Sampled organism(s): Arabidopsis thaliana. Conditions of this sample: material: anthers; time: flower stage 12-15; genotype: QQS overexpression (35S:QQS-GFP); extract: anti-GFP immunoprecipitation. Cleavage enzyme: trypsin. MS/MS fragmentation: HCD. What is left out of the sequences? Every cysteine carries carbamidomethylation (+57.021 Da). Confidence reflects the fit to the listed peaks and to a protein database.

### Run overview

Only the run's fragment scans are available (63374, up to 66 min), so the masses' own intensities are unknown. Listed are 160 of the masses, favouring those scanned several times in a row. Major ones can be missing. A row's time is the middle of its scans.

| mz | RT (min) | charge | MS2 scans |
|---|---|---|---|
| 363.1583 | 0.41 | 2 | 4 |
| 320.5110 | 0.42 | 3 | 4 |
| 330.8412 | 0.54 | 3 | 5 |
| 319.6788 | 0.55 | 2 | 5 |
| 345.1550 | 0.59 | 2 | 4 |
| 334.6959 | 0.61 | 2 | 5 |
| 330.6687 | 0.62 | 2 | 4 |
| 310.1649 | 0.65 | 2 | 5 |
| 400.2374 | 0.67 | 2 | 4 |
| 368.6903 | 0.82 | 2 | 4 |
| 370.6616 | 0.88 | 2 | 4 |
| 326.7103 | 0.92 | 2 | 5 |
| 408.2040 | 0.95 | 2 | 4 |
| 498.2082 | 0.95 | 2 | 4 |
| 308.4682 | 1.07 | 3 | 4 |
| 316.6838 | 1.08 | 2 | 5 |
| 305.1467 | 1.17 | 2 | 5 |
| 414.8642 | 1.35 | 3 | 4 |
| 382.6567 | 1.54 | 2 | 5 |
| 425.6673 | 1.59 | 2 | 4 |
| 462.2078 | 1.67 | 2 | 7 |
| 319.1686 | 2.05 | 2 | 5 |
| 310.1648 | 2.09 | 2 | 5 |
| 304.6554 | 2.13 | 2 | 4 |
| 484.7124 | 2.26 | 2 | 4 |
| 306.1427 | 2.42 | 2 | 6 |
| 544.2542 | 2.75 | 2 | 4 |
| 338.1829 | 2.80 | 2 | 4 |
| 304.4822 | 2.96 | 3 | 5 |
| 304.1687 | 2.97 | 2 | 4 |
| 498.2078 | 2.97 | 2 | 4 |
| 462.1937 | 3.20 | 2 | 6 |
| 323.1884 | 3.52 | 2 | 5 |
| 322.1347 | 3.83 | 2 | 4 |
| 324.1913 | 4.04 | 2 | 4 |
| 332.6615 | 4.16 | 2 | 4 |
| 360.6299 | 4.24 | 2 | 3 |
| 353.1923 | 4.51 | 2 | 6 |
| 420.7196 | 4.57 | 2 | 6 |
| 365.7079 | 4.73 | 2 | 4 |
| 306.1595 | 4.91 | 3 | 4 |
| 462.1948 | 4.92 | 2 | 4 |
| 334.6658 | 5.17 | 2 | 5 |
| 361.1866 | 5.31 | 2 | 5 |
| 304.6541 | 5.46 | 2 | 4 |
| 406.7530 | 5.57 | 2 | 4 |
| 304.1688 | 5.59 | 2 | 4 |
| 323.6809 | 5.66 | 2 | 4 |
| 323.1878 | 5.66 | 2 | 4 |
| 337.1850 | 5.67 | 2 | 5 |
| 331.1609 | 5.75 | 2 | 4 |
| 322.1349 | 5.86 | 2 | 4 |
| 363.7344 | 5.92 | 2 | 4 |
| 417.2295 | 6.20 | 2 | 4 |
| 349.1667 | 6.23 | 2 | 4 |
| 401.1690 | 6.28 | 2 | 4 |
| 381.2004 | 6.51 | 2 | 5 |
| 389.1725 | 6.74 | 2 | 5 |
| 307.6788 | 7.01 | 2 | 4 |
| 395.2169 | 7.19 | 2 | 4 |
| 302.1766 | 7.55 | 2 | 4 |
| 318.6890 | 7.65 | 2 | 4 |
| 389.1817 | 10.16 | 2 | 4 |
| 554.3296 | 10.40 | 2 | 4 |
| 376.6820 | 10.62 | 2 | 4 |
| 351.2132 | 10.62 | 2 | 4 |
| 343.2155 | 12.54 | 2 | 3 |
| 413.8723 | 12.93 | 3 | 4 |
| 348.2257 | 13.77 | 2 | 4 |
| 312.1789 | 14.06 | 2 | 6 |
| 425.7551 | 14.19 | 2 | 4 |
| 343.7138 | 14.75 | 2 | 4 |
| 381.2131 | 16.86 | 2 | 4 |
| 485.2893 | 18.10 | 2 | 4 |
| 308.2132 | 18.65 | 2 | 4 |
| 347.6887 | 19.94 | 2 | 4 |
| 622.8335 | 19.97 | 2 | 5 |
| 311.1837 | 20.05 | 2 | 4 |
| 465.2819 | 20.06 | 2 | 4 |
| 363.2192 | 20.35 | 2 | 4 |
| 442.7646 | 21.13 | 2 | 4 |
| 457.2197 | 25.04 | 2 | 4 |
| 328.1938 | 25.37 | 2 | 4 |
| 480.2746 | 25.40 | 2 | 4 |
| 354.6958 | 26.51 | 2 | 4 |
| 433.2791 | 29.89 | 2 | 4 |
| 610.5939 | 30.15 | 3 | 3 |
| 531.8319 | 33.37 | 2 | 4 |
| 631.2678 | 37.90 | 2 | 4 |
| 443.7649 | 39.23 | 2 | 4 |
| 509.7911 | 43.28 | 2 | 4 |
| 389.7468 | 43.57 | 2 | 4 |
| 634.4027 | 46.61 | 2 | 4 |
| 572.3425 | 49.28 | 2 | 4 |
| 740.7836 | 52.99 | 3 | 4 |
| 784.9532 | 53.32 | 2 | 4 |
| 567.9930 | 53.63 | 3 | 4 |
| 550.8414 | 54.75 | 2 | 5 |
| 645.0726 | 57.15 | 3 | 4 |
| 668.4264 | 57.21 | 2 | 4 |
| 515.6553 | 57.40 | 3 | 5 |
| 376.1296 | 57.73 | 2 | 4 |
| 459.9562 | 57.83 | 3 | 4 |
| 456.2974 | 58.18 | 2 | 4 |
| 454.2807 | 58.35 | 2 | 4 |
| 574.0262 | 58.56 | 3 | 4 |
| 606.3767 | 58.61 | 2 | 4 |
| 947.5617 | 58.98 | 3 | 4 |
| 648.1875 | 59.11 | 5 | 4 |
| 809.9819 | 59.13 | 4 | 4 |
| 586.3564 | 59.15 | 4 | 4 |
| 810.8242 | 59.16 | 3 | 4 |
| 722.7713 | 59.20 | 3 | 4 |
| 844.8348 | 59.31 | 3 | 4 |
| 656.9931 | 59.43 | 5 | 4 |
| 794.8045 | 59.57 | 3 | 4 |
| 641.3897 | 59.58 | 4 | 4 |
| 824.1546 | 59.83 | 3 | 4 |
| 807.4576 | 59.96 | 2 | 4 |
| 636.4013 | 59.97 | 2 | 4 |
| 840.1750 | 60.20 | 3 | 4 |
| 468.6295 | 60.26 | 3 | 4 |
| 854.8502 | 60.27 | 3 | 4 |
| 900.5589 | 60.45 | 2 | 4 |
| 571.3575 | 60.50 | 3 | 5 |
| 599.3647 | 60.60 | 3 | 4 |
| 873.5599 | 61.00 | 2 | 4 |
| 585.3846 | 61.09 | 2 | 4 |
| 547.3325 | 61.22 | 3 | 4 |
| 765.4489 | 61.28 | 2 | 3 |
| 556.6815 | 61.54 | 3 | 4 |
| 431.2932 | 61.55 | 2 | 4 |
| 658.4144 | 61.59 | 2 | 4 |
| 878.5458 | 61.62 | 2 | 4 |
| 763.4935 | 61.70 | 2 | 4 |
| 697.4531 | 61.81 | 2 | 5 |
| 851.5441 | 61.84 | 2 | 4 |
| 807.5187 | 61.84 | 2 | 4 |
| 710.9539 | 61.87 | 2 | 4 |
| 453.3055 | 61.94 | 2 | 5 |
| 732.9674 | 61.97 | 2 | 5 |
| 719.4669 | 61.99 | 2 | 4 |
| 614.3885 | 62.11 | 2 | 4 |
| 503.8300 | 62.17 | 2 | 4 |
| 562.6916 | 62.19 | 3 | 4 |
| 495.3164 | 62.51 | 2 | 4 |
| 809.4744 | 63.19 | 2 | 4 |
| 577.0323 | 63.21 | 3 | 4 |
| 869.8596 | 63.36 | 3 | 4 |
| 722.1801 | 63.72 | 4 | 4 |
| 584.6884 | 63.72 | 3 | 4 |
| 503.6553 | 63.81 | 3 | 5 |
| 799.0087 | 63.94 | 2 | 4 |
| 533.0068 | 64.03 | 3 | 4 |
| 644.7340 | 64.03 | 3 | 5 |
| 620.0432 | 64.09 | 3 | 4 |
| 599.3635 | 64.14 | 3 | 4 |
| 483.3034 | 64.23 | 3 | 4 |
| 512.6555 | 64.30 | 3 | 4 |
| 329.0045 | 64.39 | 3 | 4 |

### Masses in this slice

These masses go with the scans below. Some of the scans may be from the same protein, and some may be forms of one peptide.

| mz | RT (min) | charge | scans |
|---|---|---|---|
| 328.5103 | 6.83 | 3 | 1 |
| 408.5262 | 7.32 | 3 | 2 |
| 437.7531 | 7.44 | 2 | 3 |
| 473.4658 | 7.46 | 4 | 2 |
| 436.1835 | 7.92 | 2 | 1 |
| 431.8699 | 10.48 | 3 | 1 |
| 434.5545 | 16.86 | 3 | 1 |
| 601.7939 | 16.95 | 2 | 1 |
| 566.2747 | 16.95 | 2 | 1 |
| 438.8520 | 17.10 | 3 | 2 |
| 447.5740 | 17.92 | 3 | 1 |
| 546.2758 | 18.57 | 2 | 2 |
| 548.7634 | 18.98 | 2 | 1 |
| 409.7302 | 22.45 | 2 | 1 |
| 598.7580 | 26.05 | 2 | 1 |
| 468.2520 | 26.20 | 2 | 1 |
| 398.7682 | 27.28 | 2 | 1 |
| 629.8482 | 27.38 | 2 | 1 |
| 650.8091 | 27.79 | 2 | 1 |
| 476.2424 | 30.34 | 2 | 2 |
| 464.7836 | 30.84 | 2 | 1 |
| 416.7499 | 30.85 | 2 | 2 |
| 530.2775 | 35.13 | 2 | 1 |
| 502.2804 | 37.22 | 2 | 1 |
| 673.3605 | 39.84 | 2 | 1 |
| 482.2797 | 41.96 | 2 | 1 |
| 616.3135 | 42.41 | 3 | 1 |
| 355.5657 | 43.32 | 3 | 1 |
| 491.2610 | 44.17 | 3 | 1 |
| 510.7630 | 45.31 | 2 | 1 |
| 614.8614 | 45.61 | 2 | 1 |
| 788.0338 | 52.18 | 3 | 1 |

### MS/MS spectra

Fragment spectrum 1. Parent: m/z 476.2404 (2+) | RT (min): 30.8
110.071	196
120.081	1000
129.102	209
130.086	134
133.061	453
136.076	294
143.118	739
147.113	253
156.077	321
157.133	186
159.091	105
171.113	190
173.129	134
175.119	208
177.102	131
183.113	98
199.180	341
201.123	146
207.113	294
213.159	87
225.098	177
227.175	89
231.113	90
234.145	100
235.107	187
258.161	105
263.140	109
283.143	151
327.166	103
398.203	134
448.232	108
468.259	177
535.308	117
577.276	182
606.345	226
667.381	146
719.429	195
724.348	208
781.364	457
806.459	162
Fragment ions: 120.081 Imm-F, 143.118 a2, 781.364 y6, 175.119 y1, 724.348 y5, 171.113 b2, 577.276 y4, 448.232 y3
Best match: GIGFEICR
Certainty: 99%
From: T1N6.22 protein (T1N6.22, Q9LQ75) (or a close relative)

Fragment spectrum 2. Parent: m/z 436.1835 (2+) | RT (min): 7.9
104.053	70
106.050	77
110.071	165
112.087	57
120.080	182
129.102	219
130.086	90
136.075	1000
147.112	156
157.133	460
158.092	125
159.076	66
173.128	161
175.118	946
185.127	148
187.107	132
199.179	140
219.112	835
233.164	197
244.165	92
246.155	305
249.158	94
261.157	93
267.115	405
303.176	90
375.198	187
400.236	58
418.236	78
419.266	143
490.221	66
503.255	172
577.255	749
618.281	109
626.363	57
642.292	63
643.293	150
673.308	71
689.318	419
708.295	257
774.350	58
Fragment ions: 136.075 Imm-Y, 175.118 y1, 577.255 y5, 267.115 a2, 246.155 y2, 708.295 y6, 375.198 y3, 158.092 y1-NH3, 104.053 Imm-M, 490.221 y4, 112.087 Imm-R-NH3
Best match: YMSDEAR
Certainty: 99%
From: Eukaryotic translation initiation factor 4C (MXH1.2, F4K1D3)

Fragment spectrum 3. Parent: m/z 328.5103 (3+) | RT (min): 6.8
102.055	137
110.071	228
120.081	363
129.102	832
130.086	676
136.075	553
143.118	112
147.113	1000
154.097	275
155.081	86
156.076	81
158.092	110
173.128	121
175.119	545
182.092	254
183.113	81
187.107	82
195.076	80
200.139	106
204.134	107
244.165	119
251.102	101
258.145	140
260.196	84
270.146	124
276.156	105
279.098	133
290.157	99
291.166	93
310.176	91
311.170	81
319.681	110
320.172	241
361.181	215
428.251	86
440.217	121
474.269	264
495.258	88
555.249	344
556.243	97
Fragment ions: 147.113 y1, 129.102 y1-H2O, 130.086 y1-NH3, 110.071 Imm-H, 102.055 Imm-E, 204.134 y2, 291.166 y3, 187.107 y2-NH3
Best match: VEHVVESGK
Certainty: 90%
From: Cellulose synthase-like protein G1 (CSLG1, Q570S7) (or a close relative)

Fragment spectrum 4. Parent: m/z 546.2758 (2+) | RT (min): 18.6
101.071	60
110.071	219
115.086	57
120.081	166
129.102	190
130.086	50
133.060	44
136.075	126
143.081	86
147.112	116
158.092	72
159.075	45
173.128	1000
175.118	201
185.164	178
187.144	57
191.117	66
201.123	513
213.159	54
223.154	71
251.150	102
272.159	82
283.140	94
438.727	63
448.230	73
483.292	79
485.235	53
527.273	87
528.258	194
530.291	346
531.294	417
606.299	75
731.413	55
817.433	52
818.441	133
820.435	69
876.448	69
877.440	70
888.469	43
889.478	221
Fragment ions: 175.118 y1, 143.081 b2, 606.299 y5, 158.092 y1-NH3, 820.435 y7, 115.086 a2
Best match: AAETLCAISR
Certainty: 65%
Other candidates: something unlisted (35%)
From: SIT4 phosphatase-associated family protein (AXX17_At1g07730, A0A178WMU8), if the peptide is right

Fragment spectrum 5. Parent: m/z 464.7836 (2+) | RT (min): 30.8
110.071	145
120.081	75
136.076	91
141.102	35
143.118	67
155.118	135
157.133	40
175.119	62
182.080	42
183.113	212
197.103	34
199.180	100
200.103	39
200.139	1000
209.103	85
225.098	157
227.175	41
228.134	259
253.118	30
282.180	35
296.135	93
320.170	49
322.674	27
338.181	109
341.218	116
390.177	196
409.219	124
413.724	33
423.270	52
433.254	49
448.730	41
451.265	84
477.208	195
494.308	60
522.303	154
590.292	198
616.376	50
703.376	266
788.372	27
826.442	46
Fragment ions: 409.219 b5-H2O, 175.119 y1, 616.376 y5, 200.103 b3
Best match: AGALNTLLR
Certainty: 90%
From: Cellulose synthase-like protein G1 (CSLG1, Q570S7) (or a close relative)

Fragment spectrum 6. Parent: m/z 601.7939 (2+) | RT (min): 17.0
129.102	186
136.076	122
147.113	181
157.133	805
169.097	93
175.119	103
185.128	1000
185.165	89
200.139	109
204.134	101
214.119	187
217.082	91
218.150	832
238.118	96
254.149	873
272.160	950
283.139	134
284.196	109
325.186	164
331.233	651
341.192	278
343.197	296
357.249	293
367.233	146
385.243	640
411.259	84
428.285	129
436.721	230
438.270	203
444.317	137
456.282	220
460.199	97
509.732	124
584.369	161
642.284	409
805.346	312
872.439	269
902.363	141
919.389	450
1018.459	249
Fragment ions: 185.128 b2, 157.133 a2, 919.389 y8, 642.284 y6, 805.346 y7, 341.192 y3, 1018.459 y9, 129.102 y1-H2O, 147.113 y1, 902.363 y8-NH3, 509.732 y9++, 136.076 Imm-Y, 284.196 b3, 204.134 y2, 460.199 y8++
Best match: ALVNYGEDHGK
Certainty: 99%
From: Large ribosomal subunit protein eL14y (RPL14B, Q9T043)

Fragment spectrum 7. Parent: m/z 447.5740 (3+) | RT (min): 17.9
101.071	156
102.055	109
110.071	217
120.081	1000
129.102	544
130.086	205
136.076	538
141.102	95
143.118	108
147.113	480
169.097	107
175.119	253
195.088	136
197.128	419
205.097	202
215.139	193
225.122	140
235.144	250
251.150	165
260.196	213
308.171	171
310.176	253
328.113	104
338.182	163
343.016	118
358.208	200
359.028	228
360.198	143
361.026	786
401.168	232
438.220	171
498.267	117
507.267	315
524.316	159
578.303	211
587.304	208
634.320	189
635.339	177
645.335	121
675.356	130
Fragment ions: 120.081 Imm-F, 507.267 y4, 175.119 y1, 110.071 Imm-H, 578.303 y5, 308.171 b3, 338.182 y6++, 360.198 y3, 195.088 b2, 675.356 y6
Best match: GHIVATSPAFANR
Certainty: 99%
From: Sterol 14-demethylase (CYP51G1, Q9SAA9)

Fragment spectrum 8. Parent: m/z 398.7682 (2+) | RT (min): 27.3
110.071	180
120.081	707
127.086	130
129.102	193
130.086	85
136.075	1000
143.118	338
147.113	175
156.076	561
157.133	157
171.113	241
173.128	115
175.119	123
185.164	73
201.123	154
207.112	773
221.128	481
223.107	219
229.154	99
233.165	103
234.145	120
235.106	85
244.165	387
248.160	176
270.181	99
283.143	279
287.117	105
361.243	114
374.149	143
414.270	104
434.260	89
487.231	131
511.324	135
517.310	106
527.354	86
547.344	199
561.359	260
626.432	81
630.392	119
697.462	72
Fragment ions: 244.165 y2, 143.118 a2, 171.113 b2, 129.102 y1-H2O, 147.113 y1, 414.270 y4, 270.181 b3, 527.354 y5, 130.086 y1-NH3, 697.462 y7
Best match: VAVIGIPK
Certainty: 99%
From: ATP-dependent 6-phosphofructokinase 3 (PFK3, Q94AA4)

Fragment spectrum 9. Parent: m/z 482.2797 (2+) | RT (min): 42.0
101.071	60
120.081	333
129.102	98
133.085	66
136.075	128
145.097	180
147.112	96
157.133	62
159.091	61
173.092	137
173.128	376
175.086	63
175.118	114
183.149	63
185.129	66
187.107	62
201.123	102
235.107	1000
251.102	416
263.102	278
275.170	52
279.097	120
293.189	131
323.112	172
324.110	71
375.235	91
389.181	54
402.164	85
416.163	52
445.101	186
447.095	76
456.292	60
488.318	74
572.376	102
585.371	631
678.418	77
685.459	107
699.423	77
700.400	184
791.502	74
Fragment ions: 251.102 a2, 136.075 Imm-Y, 279.097 b2, 685.459 y6, 572.376 y5, 129.102 y1-H2O, 147.112 y1, 101.071 Imm-Q, 275.170 y2
Best match: DYLALLQK
Certainty: 98%
From: Chitinase domain-containing protein 1 (AT9943_LOCUS14513, A0A7G2EV69)

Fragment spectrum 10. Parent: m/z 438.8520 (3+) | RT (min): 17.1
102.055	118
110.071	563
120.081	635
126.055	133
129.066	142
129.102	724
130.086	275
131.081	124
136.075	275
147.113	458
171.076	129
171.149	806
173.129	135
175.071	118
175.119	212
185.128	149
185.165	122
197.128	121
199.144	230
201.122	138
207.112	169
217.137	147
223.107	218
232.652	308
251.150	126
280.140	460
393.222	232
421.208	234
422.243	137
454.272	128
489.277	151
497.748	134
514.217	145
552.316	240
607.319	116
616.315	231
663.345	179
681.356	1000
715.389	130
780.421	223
Fragment ions: 129.102 y1-H2O, 120.081 Imm-F, 110.071 Imm-H, 147.113 y1, 130.086 y1-NH3, 514.217 y8++, 102.055 a1
Best match: ESASSFDHCFK
Certainty: 60%
Other candidates: something unlisted (40%)
From: Diaminopimelate decarboxylase 2, chloroplastic (LYSA2, Q94A94), if the peptide is right

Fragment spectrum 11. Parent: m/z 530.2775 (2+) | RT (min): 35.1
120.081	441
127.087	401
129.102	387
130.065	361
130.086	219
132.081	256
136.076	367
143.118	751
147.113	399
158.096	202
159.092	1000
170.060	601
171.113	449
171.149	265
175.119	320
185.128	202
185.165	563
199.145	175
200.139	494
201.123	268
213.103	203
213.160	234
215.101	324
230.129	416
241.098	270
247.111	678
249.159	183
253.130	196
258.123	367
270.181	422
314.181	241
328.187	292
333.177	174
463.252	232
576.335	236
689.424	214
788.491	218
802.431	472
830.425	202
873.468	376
Fragment ions: 159.092 Imm-W, 802.431 y7, 230.129 a2, 147.113 y1, 129.102 y1-H2O, 873.468 y8, 258.123 b2, 130.086 y1-NH3, 333.177 y3
Best match: WAIENLADK
Certainty: 99%
From: hypothetical protein (AXX17_At3g48390, A0A384LEC5)

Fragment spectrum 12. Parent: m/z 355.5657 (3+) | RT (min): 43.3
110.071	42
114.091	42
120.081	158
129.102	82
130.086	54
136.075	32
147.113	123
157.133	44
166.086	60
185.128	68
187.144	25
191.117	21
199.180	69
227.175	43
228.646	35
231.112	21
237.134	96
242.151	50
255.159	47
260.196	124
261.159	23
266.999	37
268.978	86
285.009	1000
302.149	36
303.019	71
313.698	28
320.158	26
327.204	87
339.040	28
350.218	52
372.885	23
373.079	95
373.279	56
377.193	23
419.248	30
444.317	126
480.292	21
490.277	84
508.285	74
Fragment ions: 444.317 y4, 260.196 y2, 147.113 y1, 237.134 b2, 490.277 b5-H2O, 129.102 y1-H2O, 508.285 b5, 373.279 y3, 130.086 y1-NH3, 350.218 b3, 110.071 Imm-H, 187.144 y3++, 480.292 a5
Best match: VHISALALLK
Certainty: 85%
Other candidates: LHKEIAIIK (10%)
More than one peptide fits the precursor and some of the fragments.
From: COP9 signalosome complex subunit 5a (CSN5A, Q8LAZ7)

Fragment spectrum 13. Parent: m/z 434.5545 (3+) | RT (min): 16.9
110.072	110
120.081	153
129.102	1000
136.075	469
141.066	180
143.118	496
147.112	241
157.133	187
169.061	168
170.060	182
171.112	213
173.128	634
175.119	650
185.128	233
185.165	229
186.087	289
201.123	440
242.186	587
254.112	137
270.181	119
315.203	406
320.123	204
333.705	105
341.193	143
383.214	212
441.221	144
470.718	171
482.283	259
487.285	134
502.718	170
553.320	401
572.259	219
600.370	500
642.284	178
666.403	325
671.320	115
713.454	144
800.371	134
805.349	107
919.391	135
Compared with scan 6, this peptide measures about 99.07 Da heavier. The peaks in common include scan 6's y1, y3, y6, y7 and y8.
Fragment ions: 129.102 y1-H2O, 143.118 a2, 136.075 Imm-Y, 147.112 y1, 171.112 b2, 642.284 y6, 341.193 y3, 919.391 y8, 110.072 Imm-H, 805.349 y7
Best match: VALVNYGEDHGK
Certainty: 99%
From: Large ribosomal subunit protein eL14y (RPL14B, Q9T043)

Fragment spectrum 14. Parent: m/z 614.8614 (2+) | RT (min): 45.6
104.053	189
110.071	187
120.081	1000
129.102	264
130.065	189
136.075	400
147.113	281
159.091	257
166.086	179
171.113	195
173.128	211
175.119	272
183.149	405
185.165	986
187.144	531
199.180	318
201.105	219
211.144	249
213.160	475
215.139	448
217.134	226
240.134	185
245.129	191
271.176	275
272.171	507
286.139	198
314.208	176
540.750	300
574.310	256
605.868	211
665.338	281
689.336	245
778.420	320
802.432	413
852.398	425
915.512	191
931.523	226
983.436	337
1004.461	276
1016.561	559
Fragment ions: 185.165 a2, 1016.561 y9, 213.160 b2, 802.432 y7, 147.113 y1, 129.102 y1-H2O, 915.512 y8, 314.208 b3
Best match: VLTLDQIEGLK
Certainty: 90%
From: Protein phosphatase 2C and cyclic nucleotide-binding/kinase domain-containing protein (At2g20050/At2g20040, Q9SL76)

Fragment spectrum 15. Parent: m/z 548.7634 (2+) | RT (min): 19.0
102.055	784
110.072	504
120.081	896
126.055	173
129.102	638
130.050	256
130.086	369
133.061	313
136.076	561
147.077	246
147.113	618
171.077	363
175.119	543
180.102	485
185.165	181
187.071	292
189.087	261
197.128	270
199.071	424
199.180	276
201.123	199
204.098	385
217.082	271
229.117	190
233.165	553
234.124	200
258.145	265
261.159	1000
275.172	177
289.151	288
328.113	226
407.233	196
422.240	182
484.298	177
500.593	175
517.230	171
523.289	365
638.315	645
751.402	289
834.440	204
Fragment ions: 120.081 Imm-F, 102.055 a1, 638.315 y5, 129.102 y1-H2O, 147.113 y1, 199.071 b2-H2O, 130.086 y1-NH3, 523.289 y4, 751.402 y6, 217.082 b2, 258.145 y2-NH3, 189.087 a2, 328.113 b3-H2O, 422.240 y3, 275.172 y2
Best match: ESELDTFQK
Certainty: 99%
From: Protein phosphatase 2C and cyclic nucleotide-binding/kinase domain-containing protein (At2g20050/At2g20040, Q9SL76)

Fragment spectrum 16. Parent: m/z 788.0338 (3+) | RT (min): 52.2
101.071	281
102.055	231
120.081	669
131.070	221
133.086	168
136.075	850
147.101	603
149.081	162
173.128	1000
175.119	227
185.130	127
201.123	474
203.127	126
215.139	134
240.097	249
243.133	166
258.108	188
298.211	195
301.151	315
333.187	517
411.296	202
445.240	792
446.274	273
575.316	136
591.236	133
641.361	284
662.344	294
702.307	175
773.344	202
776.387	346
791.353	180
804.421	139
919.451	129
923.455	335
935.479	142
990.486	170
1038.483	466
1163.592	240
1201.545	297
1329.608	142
Fragment ions: 173.128 a2, 136.075 Imm-Y, 120.081 Imm-F, 333.187 y3, 201.123 b2, 1038.483 y9, 776.387 y7, 923.455 y8, 1201.545 y10, 662.344 y6, 101.071 Imm-Q, 446.274 y4, 240.097 internal-EQ-H2O, 102.055 Imm-E, 175.119 y1, 773.344 b8-H2O, 258.108 internal-EQ, 791.353 b8, 702.307 b7-H2O, 243.133 internal-IE, 1329.608 y11, 575.316 y5, 215.139 internal-IE-CO
Best match: TVDDFAAAIEQYDFNSEIGTR
Certainty: 99%
From: Small ribosomal subunit protein bS1c (RPS1, Q93VC7)

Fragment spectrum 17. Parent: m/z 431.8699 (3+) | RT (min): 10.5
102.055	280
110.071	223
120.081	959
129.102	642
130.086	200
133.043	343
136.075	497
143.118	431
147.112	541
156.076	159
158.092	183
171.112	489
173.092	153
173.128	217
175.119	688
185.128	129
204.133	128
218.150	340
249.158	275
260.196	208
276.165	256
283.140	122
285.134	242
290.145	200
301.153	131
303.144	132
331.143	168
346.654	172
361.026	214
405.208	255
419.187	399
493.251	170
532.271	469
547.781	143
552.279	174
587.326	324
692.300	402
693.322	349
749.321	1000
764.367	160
Fragment ions: 120.081 Imm-F, 175.119 y1, 102.055 Imm-E, 276.165 y2, 405.208 y3, 158.092 y1-NH3, 552.279 y4
Best match: KPEEEEFETR
Certainty: 90%
From: Villin-3 (VLN3, O81645)
Likely interfering peptide: LGCIEDR (2+, m/z 431.71): 171.112 b2, 290.145 y2, 331.143 b3, 419.187 y3, 532.271 y4, 692.300 y5, 749.321 y6

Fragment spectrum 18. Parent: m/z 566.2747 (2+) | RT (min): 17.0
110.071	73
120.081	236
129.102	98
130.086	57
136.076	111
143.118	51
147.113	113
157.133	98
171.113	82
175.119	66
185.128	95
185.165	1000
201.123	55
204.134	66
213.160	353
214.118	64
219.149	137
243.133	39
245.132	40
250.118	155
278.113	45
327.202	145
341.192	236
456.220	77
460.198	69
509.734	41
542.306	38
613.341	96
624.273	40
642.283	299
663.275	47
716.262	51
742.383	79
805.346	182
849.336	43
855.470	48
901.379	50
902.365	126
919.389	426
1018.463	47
Relative to scan 6, this peptide measures about 71.04 Da lighter. The peaks in common include scan 6's y2, y3, y6, y7, y8, y8++, y9 and y9++. Shifted by that mass: that scan's b3 to 213.160 (b2 here).
Fragment ions: 185.165 a2, 919.389 y8, 213.160 b2, 642.283 y6, 341.192 y3, 805.346 y7, 250.118 internal-NY-CO, 327.202 b3, 902.365 y8-NH3, 147.113 y1, 136.076 Imm-Y, 129.102 y1-H2O, 456.220 y4, 110.071 Imm-H, 460.198 y8++, 204.134 y2, 214.118 internal-VN, 130.086 y1-NH3, 901.379 y8-H2O, 1018.463 y9, 278.113 internal-NY, 509.734 y9++, 624.273 y6-H2O
Best match: LVNYGEDHGK
Certainty: 99%
From: Large ribosomal subunit protein eL14y (RPL14B, Q9T043)

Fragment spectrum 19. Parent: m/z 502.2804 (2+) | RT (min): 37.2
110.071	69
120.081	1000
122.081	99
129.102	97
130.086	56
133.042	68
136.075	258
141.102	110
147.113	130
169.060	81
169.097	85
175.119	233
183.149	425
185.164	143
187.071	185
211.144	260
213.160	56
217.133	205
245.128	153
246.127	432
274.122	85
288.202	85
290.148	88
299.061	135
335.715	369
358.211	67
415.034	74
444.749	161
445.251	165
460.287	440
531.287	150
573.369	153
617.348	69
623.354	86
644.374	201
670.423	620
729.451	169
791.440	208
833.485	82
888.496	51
Fragment ions: 120.081 Imm-F, 670.423 y6, 460.287 y4, 183.149 internal-PI-CO, 335.715 y6++, 211.144 internal-PI, 175.119 y1, 217.133 internal-FP-CO, 187.071 b2, 245.128 internal-FP, 573.369 y5, 288.202 y2, 169.060 b2-H2O, 358.211 internal-FPI
Best match: EGFPITAIR
Certainty: 99%
From: Cyclin-dependent kinase C-1 (CDKC-1, Q9LFT8) (or a close relative)

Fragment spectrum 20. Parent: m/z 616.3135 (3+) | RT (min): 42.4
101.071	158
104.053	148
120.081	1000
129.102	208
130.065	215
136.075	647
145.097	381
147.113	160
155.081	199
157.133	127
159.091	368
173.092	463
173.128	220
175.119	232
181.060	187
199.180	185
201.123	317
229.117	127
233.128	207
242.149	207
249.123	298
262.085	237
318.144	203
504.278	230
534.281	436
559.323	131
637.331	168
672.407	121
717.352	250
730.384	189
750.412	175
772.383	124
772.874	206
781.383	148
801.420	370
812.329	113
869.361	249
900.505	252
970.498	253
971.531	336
Fragment ions: 120.081 Imm-F, 173.092 b2, 145.097 a2, 801.420 y7, 717.352 y13++, 129.102 y1-H2O, 772.874 y14-NH3++, 155.081 b2-H2O, 730.384 y6, 147.113 y1, 101.071 Imm-Q, 781.383 y14++, 772.383 y14-H2O++
Best match: TAIQAAEDFVASENRPK
Certainty: 90%
From: Villin-3 (VLN3, O81645)

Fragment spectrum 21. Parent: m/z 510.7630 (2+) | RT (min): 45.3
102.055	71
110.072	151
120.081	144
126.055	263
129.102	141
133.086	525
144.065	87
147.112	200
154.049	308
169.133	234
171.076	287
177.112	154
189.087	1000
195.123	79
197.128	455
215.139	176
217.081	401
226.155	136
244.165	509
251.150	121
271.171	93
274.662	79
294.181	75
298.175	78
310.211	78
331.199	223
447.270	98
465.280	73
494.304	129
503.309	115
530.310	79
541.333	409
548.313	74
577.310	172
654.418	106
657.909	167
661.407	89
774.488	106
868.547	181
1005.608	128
Fragment ions: no assignments
Best match: none found
Part of the spectrum fits: SEPVIHTLLPLSPK (3+, m/z 510.97): 147.112 y1, 217.081 b2, 244.165 y2, 331.199 y3, 541.333 y5, 654.418 y6, 868.547 y8, 1005.608 y9

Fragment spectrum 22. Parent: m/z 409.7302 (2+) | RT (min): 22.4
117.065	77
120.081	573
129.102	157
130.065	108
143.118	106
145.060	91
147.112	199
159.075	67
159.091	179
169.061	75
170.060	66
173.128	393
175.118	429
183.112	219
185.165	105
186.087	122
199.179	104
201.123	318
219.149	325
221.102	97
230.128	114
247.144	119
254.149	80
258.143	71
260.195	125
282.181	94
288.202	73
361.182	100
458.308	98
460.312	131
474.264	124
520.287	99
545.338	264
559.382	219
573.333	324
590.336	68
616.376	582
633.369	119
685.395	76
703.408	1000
Fragment ions: 120.081 Imm-F, 175.118 y1, 186.087 b2, 633.369 y5, 520.287 y4, 169.061 b2-NH3
Best match: GQLTFPR
Certainty: 85%
Other candidates: something unlisted (15%)
From: Protein phosphatase 2C and cyclic nucleotide-binding/kinase domain-containing protein (At2g20050/At2g20040, Q9SL76)

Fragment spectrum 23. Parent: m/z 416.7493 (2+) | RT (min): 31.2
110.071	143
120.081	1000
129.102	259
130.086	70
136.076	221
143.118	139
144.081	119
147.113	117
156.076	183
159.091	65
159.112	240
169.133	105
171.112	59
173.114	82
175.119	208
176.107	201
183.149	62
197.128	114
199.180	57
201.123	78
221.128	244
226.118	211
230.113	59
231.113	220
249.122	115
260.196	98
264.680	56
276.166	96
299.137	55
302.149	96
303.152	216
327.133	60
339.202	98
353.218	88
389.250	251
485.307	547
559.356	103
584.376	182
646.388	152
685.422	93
Fragment ions: 120.081 Imm-F, 485.307 y4, 129.102 y1-H2O, 221.128 a2, 231.113 b2-H2O, 226.118 internal-PQ, 584.376 y5, 147.113 y1, 249.122 b2, 197.128 internal-VP, 169.133 internal-VP-CO, 260.196 y2, 339.202 internal-PQI, 685.422 y6, 201.123 internal-TV, 130.086 y1-NH3
Best match: FTVPQIK
Certainty: 99%
From: Cyclin-dependent kinase C-1 (CDKC-1, Q9LFT8) (or a close relative)

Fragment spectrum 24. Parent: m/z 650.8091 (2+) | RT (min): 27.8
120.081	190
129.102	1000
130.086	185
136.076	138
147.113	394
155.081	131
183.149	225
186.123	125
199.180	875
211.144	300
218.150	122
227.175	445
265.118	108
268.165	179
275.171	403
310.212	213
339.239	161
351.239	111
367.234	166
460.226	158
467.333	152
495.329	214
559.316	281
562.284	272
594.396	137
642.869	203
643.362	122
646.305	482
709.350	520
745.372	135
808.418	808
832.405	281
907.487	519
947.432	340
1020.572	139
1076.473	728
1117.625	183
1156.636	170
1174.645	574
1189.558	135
Fragment ions: 129.102 y1-H2O, 275.171 y2, 147.113 y1, 120.081 Imm-F, 130.086 y1-NH3, 136.076 Imm-Y, 265.118 a2
Best match: EYFSAALDEQK
Certainty: 60%
Other candidates: something unlisted (40%)
From: Sterol 14-demethylase (CYP51G1, Q9SAA9), if the peptide is right

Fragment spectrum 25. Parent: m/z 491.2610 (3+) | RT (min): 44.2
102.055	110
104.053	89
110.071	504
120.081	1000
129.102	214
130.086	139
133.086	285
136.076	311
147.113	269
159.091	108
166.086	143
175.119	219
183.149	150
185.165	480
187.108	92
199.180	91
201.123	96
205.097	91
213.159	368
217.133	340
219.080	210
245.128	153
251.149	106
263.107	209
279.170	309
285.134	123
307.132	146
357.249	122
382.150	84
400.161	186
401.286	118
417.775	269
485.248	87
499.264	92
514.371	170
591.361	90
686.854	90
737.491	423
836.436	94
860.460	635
Fragment ions: 120.081 Imm-F, 860.460 y8, 110.071 Imm-H, 185.165 a2, 213.159 b2, 175.119 y1, 400.161 internal-DFH, 285.134 internal-FH, 499.264 y9++, 591.361 y5, 686.854 y12++
Best match: VLDFHPGDAFVVR
Certainty: 99%
From: Beta carbonic anhydrase 2, chloroplastic (BCA2, P42737)

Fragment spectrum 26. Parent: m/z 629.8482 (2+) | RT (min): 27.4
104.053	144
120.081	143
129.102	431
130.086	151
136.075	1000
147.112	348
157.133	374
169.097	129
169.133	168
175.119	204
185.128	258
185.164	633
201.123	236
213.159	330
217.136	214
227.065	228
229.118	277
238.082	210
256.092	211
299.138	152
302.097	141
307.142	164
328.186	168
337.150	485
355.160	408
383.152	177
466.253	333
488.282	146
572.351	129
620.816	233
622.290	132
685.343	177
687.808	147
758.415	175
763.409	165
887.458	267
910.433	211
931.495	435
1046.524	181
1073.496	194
Fragment ions: 185.164 a2, 931.495 y9, 129.102 y1-H2O, 147.112 y1, 466.253 y9++, 213.159 b2, 1046.524 y10, 328.186 b3, 763.409 y7, 130.086 y1-NH3, 488.282 y5, 120.081 Imm-F
Best match: VLDPAFQGVGQK
Certainty: 70%
Other candidates: something unlisted (30%)
From: Villin-3 (VLN3, O81645), if the peptide is right

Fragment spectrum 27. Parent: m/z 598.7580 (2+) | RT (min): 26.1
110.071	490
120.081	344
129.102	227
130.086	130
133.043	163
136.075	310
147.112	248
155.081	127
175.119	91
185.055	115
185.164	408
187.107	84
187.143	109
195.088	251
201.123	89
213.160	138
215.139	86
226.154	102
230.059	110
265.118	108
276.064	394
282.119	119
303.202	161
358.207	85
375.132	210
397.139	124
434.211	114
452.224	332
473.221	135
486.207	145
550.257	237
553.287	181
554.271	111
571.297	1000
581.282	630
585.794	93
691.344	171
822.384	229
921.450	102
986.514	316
Fragment ions: 276.064 b2, 452.224 y8-H2O++, 147.112 y1, 822.384 y7, 129.102 y1-H2O, 375.132 b3, 691.344 y6, 133.043 a1, 303.202 y3, 130.086 y1-NH3, 921.450 y8
Best match: CDVMCIDGVK
Certainty: 99%
From: Eukaryotic translation initiation factor 4C (MXH1.2, F4K1D3)

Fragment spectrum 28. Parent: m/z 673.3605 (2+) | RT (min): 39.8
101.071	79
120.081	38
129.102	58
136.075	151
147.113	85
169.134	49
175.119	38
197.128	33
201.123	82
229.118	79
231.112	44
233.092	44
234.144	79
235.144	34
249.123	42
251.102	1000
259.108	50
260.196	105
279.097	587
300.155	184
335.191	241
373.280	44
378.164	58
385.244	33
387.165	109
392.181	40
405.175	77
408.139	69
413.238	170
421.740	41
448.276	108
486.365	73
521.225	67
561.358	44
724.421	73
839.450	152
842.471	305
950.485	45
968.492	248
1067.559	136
Fragment ions: 842.471 y7, 1067.559 b9-NH3, 387.165 b3-H2O, 101.071 Imm-Q, 405.175 b3, 259.108 b2-H2O, 249.123 a2, 421.740 y7++, 175.119 y1, 120.081 Imm-F
Best match: EFQVPQEIISR
Certainty: 90%
From: Protein phosphatase 2C and cyclic nucleotide-binding/kinase domain-containing protein (At2g20050/At2g20040, Q9SL76)
Likely interfering peptide: DYVEDYLITSK (2+, m/z 673.33): 147.113 y1, 234.144 y2, 279.097 b2, 335.191 y3, 378.164 b3, 448.276 y4, 561.358 y5, 724.421 y6, 839.450 y7, 968.492 y8

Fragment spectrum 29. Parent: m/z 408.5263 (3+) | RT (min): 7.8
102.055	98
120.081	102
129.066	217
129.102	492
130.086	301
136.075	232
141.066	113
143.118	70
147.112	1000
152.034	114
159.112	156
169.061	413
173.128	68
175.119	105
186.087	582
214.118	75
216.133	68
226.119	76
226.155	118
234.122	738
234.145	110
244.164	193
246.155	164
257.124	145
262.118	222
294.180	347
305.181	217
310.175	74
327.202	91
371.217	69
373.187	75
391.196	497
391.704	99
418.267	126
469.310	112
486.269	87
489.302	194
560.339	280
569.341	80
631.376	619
Fragment ions: 147.112 y1, 129.102 y1-H2O, 130.086 y1-NH3, 102.055 a1, 486.269 y4
Best match: EHDLQDPQNK
Certainty: 60%
Other candidates: KCGNDQLSSSK (5%); something unlisted (35%)
More than one peptide fits the precursor and some of the fragments.
From: hypothetical protein (At4g34290, A0A178UX40), if the peptide is right
Likely interfering peptide: GQAAALASK (2+, m/z 408.73): 186.087 b2, 234.145 y2, 257.124 b3, 305.181 y3, 418.267 y4, 489.302 y5, 560.339 y6, 631.376 y7

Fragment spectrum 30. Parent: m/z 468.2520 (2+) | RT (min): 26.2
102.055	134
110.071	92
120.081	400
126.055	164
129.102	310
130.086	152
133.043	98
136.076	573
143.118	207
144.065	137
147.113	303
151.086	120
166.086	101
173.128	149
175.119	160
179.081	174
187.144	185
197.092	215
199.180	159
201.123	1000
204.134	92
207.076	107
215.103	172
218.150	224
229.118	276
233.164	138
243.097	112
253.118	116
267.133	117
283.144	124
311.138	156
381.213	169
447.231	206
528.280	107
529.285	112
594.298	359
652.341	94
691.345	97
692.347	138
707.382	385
Fragment ions: 201.123 a2, 120.081 Imm-F, 707.382 y6, 594.298 y5, 229.118 b2, 447.231 y4, 175.119 y1
Best match: DILFNSAR
Certainty: 80%
Other candidates: something unlisted (20%)
From: COP9 signalosome complex subunit 5a (CSN5A, Q8LAZ7), if the peptide is right

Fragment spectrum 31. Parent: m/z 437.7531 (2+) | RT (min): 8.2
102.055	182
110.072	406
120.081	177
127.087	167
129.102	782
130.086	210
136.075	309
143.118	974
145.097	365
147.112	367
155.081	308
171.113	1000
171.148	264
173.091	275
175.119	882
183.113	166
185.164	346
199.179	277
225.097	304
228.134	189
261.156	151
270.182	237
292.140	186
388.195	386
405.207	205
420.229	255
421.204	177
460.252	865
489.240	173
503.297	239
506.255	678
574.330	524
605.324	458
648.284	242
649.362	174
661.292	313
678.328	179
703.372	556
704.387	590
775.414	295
Fragment ions: 171.113 b2, 143.118 a2, 129.102 y1-H2O, 506.255 y5, 704.387 y7, 605.324 y6, 147.112 y1, 270.182 b3, 130.086 y1-NH3, 405.207 y4, 261.156 y2
Best match: VAVVTGSNK
Certainty: 99%
From: T1N6.22 protein (T1N6.22, Q9LQ75)

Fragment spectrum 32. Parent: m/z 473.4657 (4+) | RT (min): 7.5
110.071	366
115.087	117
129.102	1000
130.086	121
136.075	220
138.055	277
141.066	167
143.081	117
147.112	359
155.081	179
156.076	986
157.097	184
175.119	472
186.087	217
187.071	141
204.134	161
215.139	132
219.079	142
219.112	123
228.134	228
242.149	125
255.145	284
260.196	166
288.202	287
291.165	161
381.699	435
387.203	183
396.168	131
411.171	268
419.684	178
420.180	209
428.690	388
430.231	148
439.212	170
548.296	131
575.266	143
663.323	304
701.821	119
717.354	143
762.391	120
Fragment ions: no assignments
Best match: unidentified

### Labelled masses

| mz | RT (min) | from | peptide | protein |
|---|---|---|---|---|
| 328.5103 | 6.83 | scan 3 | VEHVVESGK | CSLG1 (or a close relative) |
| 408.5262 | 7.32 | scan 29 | EHDLQDPQNK (uncertain) | hypothetical protein (A0A178UX40), if the peptide is right |
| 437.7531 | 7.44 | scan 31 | VAVVTGSNK | T1N6.22 |
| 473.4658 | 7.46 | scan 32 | not assigned | - |
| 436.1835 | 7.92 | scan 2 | YMSDEAR | MXH1.2 |
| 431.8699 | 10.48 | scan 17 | KPEEEEFETR | VLN3 |
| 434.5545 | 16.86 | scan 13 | VALVNYGEDHGK | RPL14B |
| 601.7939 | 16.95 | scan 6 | ALVNYGEDHGK | RPL14B |
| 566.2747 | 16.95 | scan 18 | LVNYGEDHGK | RPL14B |
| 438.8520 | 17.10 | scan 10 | ESASSFDHCFK (uncertain) | LYSA2, if the peptide is right |
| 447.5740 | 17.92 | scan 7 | GHIVATSPAFANR | CYP51G1 |
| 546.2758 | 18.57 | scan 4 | AAETLCAISR (uncertain) | SIT4 phosphatase-associated family protein (A0A178WMU8), if the peptide is right |
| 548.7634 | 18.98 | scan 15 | ESELDTFQK | At2g20050/At2g20040 |
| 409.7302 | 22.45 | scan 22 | GQLTFPR | At2g20050/At2g20040 |
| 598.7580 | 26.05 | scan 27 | CDVMCIDGVK | MXH1.2 |
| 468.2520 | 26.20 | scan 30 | DILFNSAR (uncertain) | CSN5A, if the peptide is right |
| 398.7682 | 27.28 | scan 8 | VAVIGIPK | PFK3 |
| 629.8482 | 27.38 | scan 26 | VLDPAFQGVGQK (uncertain) | VLN3, if the peptide is right |
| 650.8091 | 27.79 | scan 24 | EYFSAALDEQK (uncertain) | CYP51G1, if the peptide is right |
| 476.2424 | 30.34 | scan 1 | GIGFEICR | T1N6.22 (or a close relative) |
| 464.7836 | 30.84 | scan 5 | AGALNTLLR | CSLG1 (or a close relative) |
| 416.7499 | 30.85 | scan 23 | FTVPQIK | CDKC-1 (or a close relative) |
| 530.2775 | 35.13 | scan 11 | WAIENLADK | hypothetical protein (A0A384LEC5) |
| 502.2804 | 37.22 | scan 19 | EGFPITAIR | CDKC-1 (or a close relative) |
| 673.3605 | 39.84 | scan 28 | EFQVPQEIISR | At2g20050/At2g20040 |
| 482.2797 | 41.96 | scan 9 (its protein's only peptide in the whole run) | DYLALLQK | Chitinase domain-containing protein 1 (A0A7G2EV69) (rests on one peptide) |
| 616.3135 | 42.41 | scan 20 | TAIQAAEDFVASENRPK | VLN3 |
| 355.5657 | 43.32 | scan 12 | VHISALALLK | CSN5A |
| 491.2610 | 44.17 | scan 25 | VLDFHPGDAFVVR | BCA2 |
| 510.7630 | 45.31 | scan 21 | not assigned | - |
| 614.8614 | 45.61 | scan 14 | VLTLDQIEGLK | At2g20050/At2g20040 |
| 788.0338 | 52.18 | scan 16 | TVDDFAAAIEQYDFNSEIGTR | RPS1 |

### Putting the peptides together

- Scans 1 and 31: 2 peptides of T1N6.22 protein (T1N6.22, Q9LQ75). These scans cover residues 36-52 of its 325 residues. 1 of the peptides could also come from a close relative.
- Scans 2 and 27: 2 peptides of Eukaryotic translation initiation factor 4C (MXH1.2, F4K1D3). These scans cover residues 47-56 and 95-101 of its 150 residues.
- Scans 3 and 5: 2 peptides of Cellulose synthase-like protein G1 (CSLG1, Q570S7). These scans cover residues 205-213 and 282-290 of its 760 residues. Each could also come from a close relative.
- Scans 6, 13 and 18: 3 peptides of Large ribosomal subunit protein eL14y (RPL14B, Q9T043). These scans cover residues 12-23 of its 134 residues.
- Scans 14, 15, 22 and 28: 4 peptides of Protein phosphatase 2C and cyclic nucleotide-binding/kinase domain-containing protein (At2g20050/At2g20040, Q9SL76). These scans cover residues 265-275, 983-991, 995-1001 and 1050-1060 of its 1094 residues.
- Scans 17 and 20: 2 peptides of Villin-3 (VLN3, O81645). These scans cover residues 131-140 and 305-321 of its 965 residues. Scan 26 may belong here too.
- Scans 19 and 23: 2 peptides of Cyclin-dependent kinase C-1 (CDKC-1, Q9LFT8). These scans cover residues 64-72 and 136-142 of its 505 residues. Each could also come from a close relative.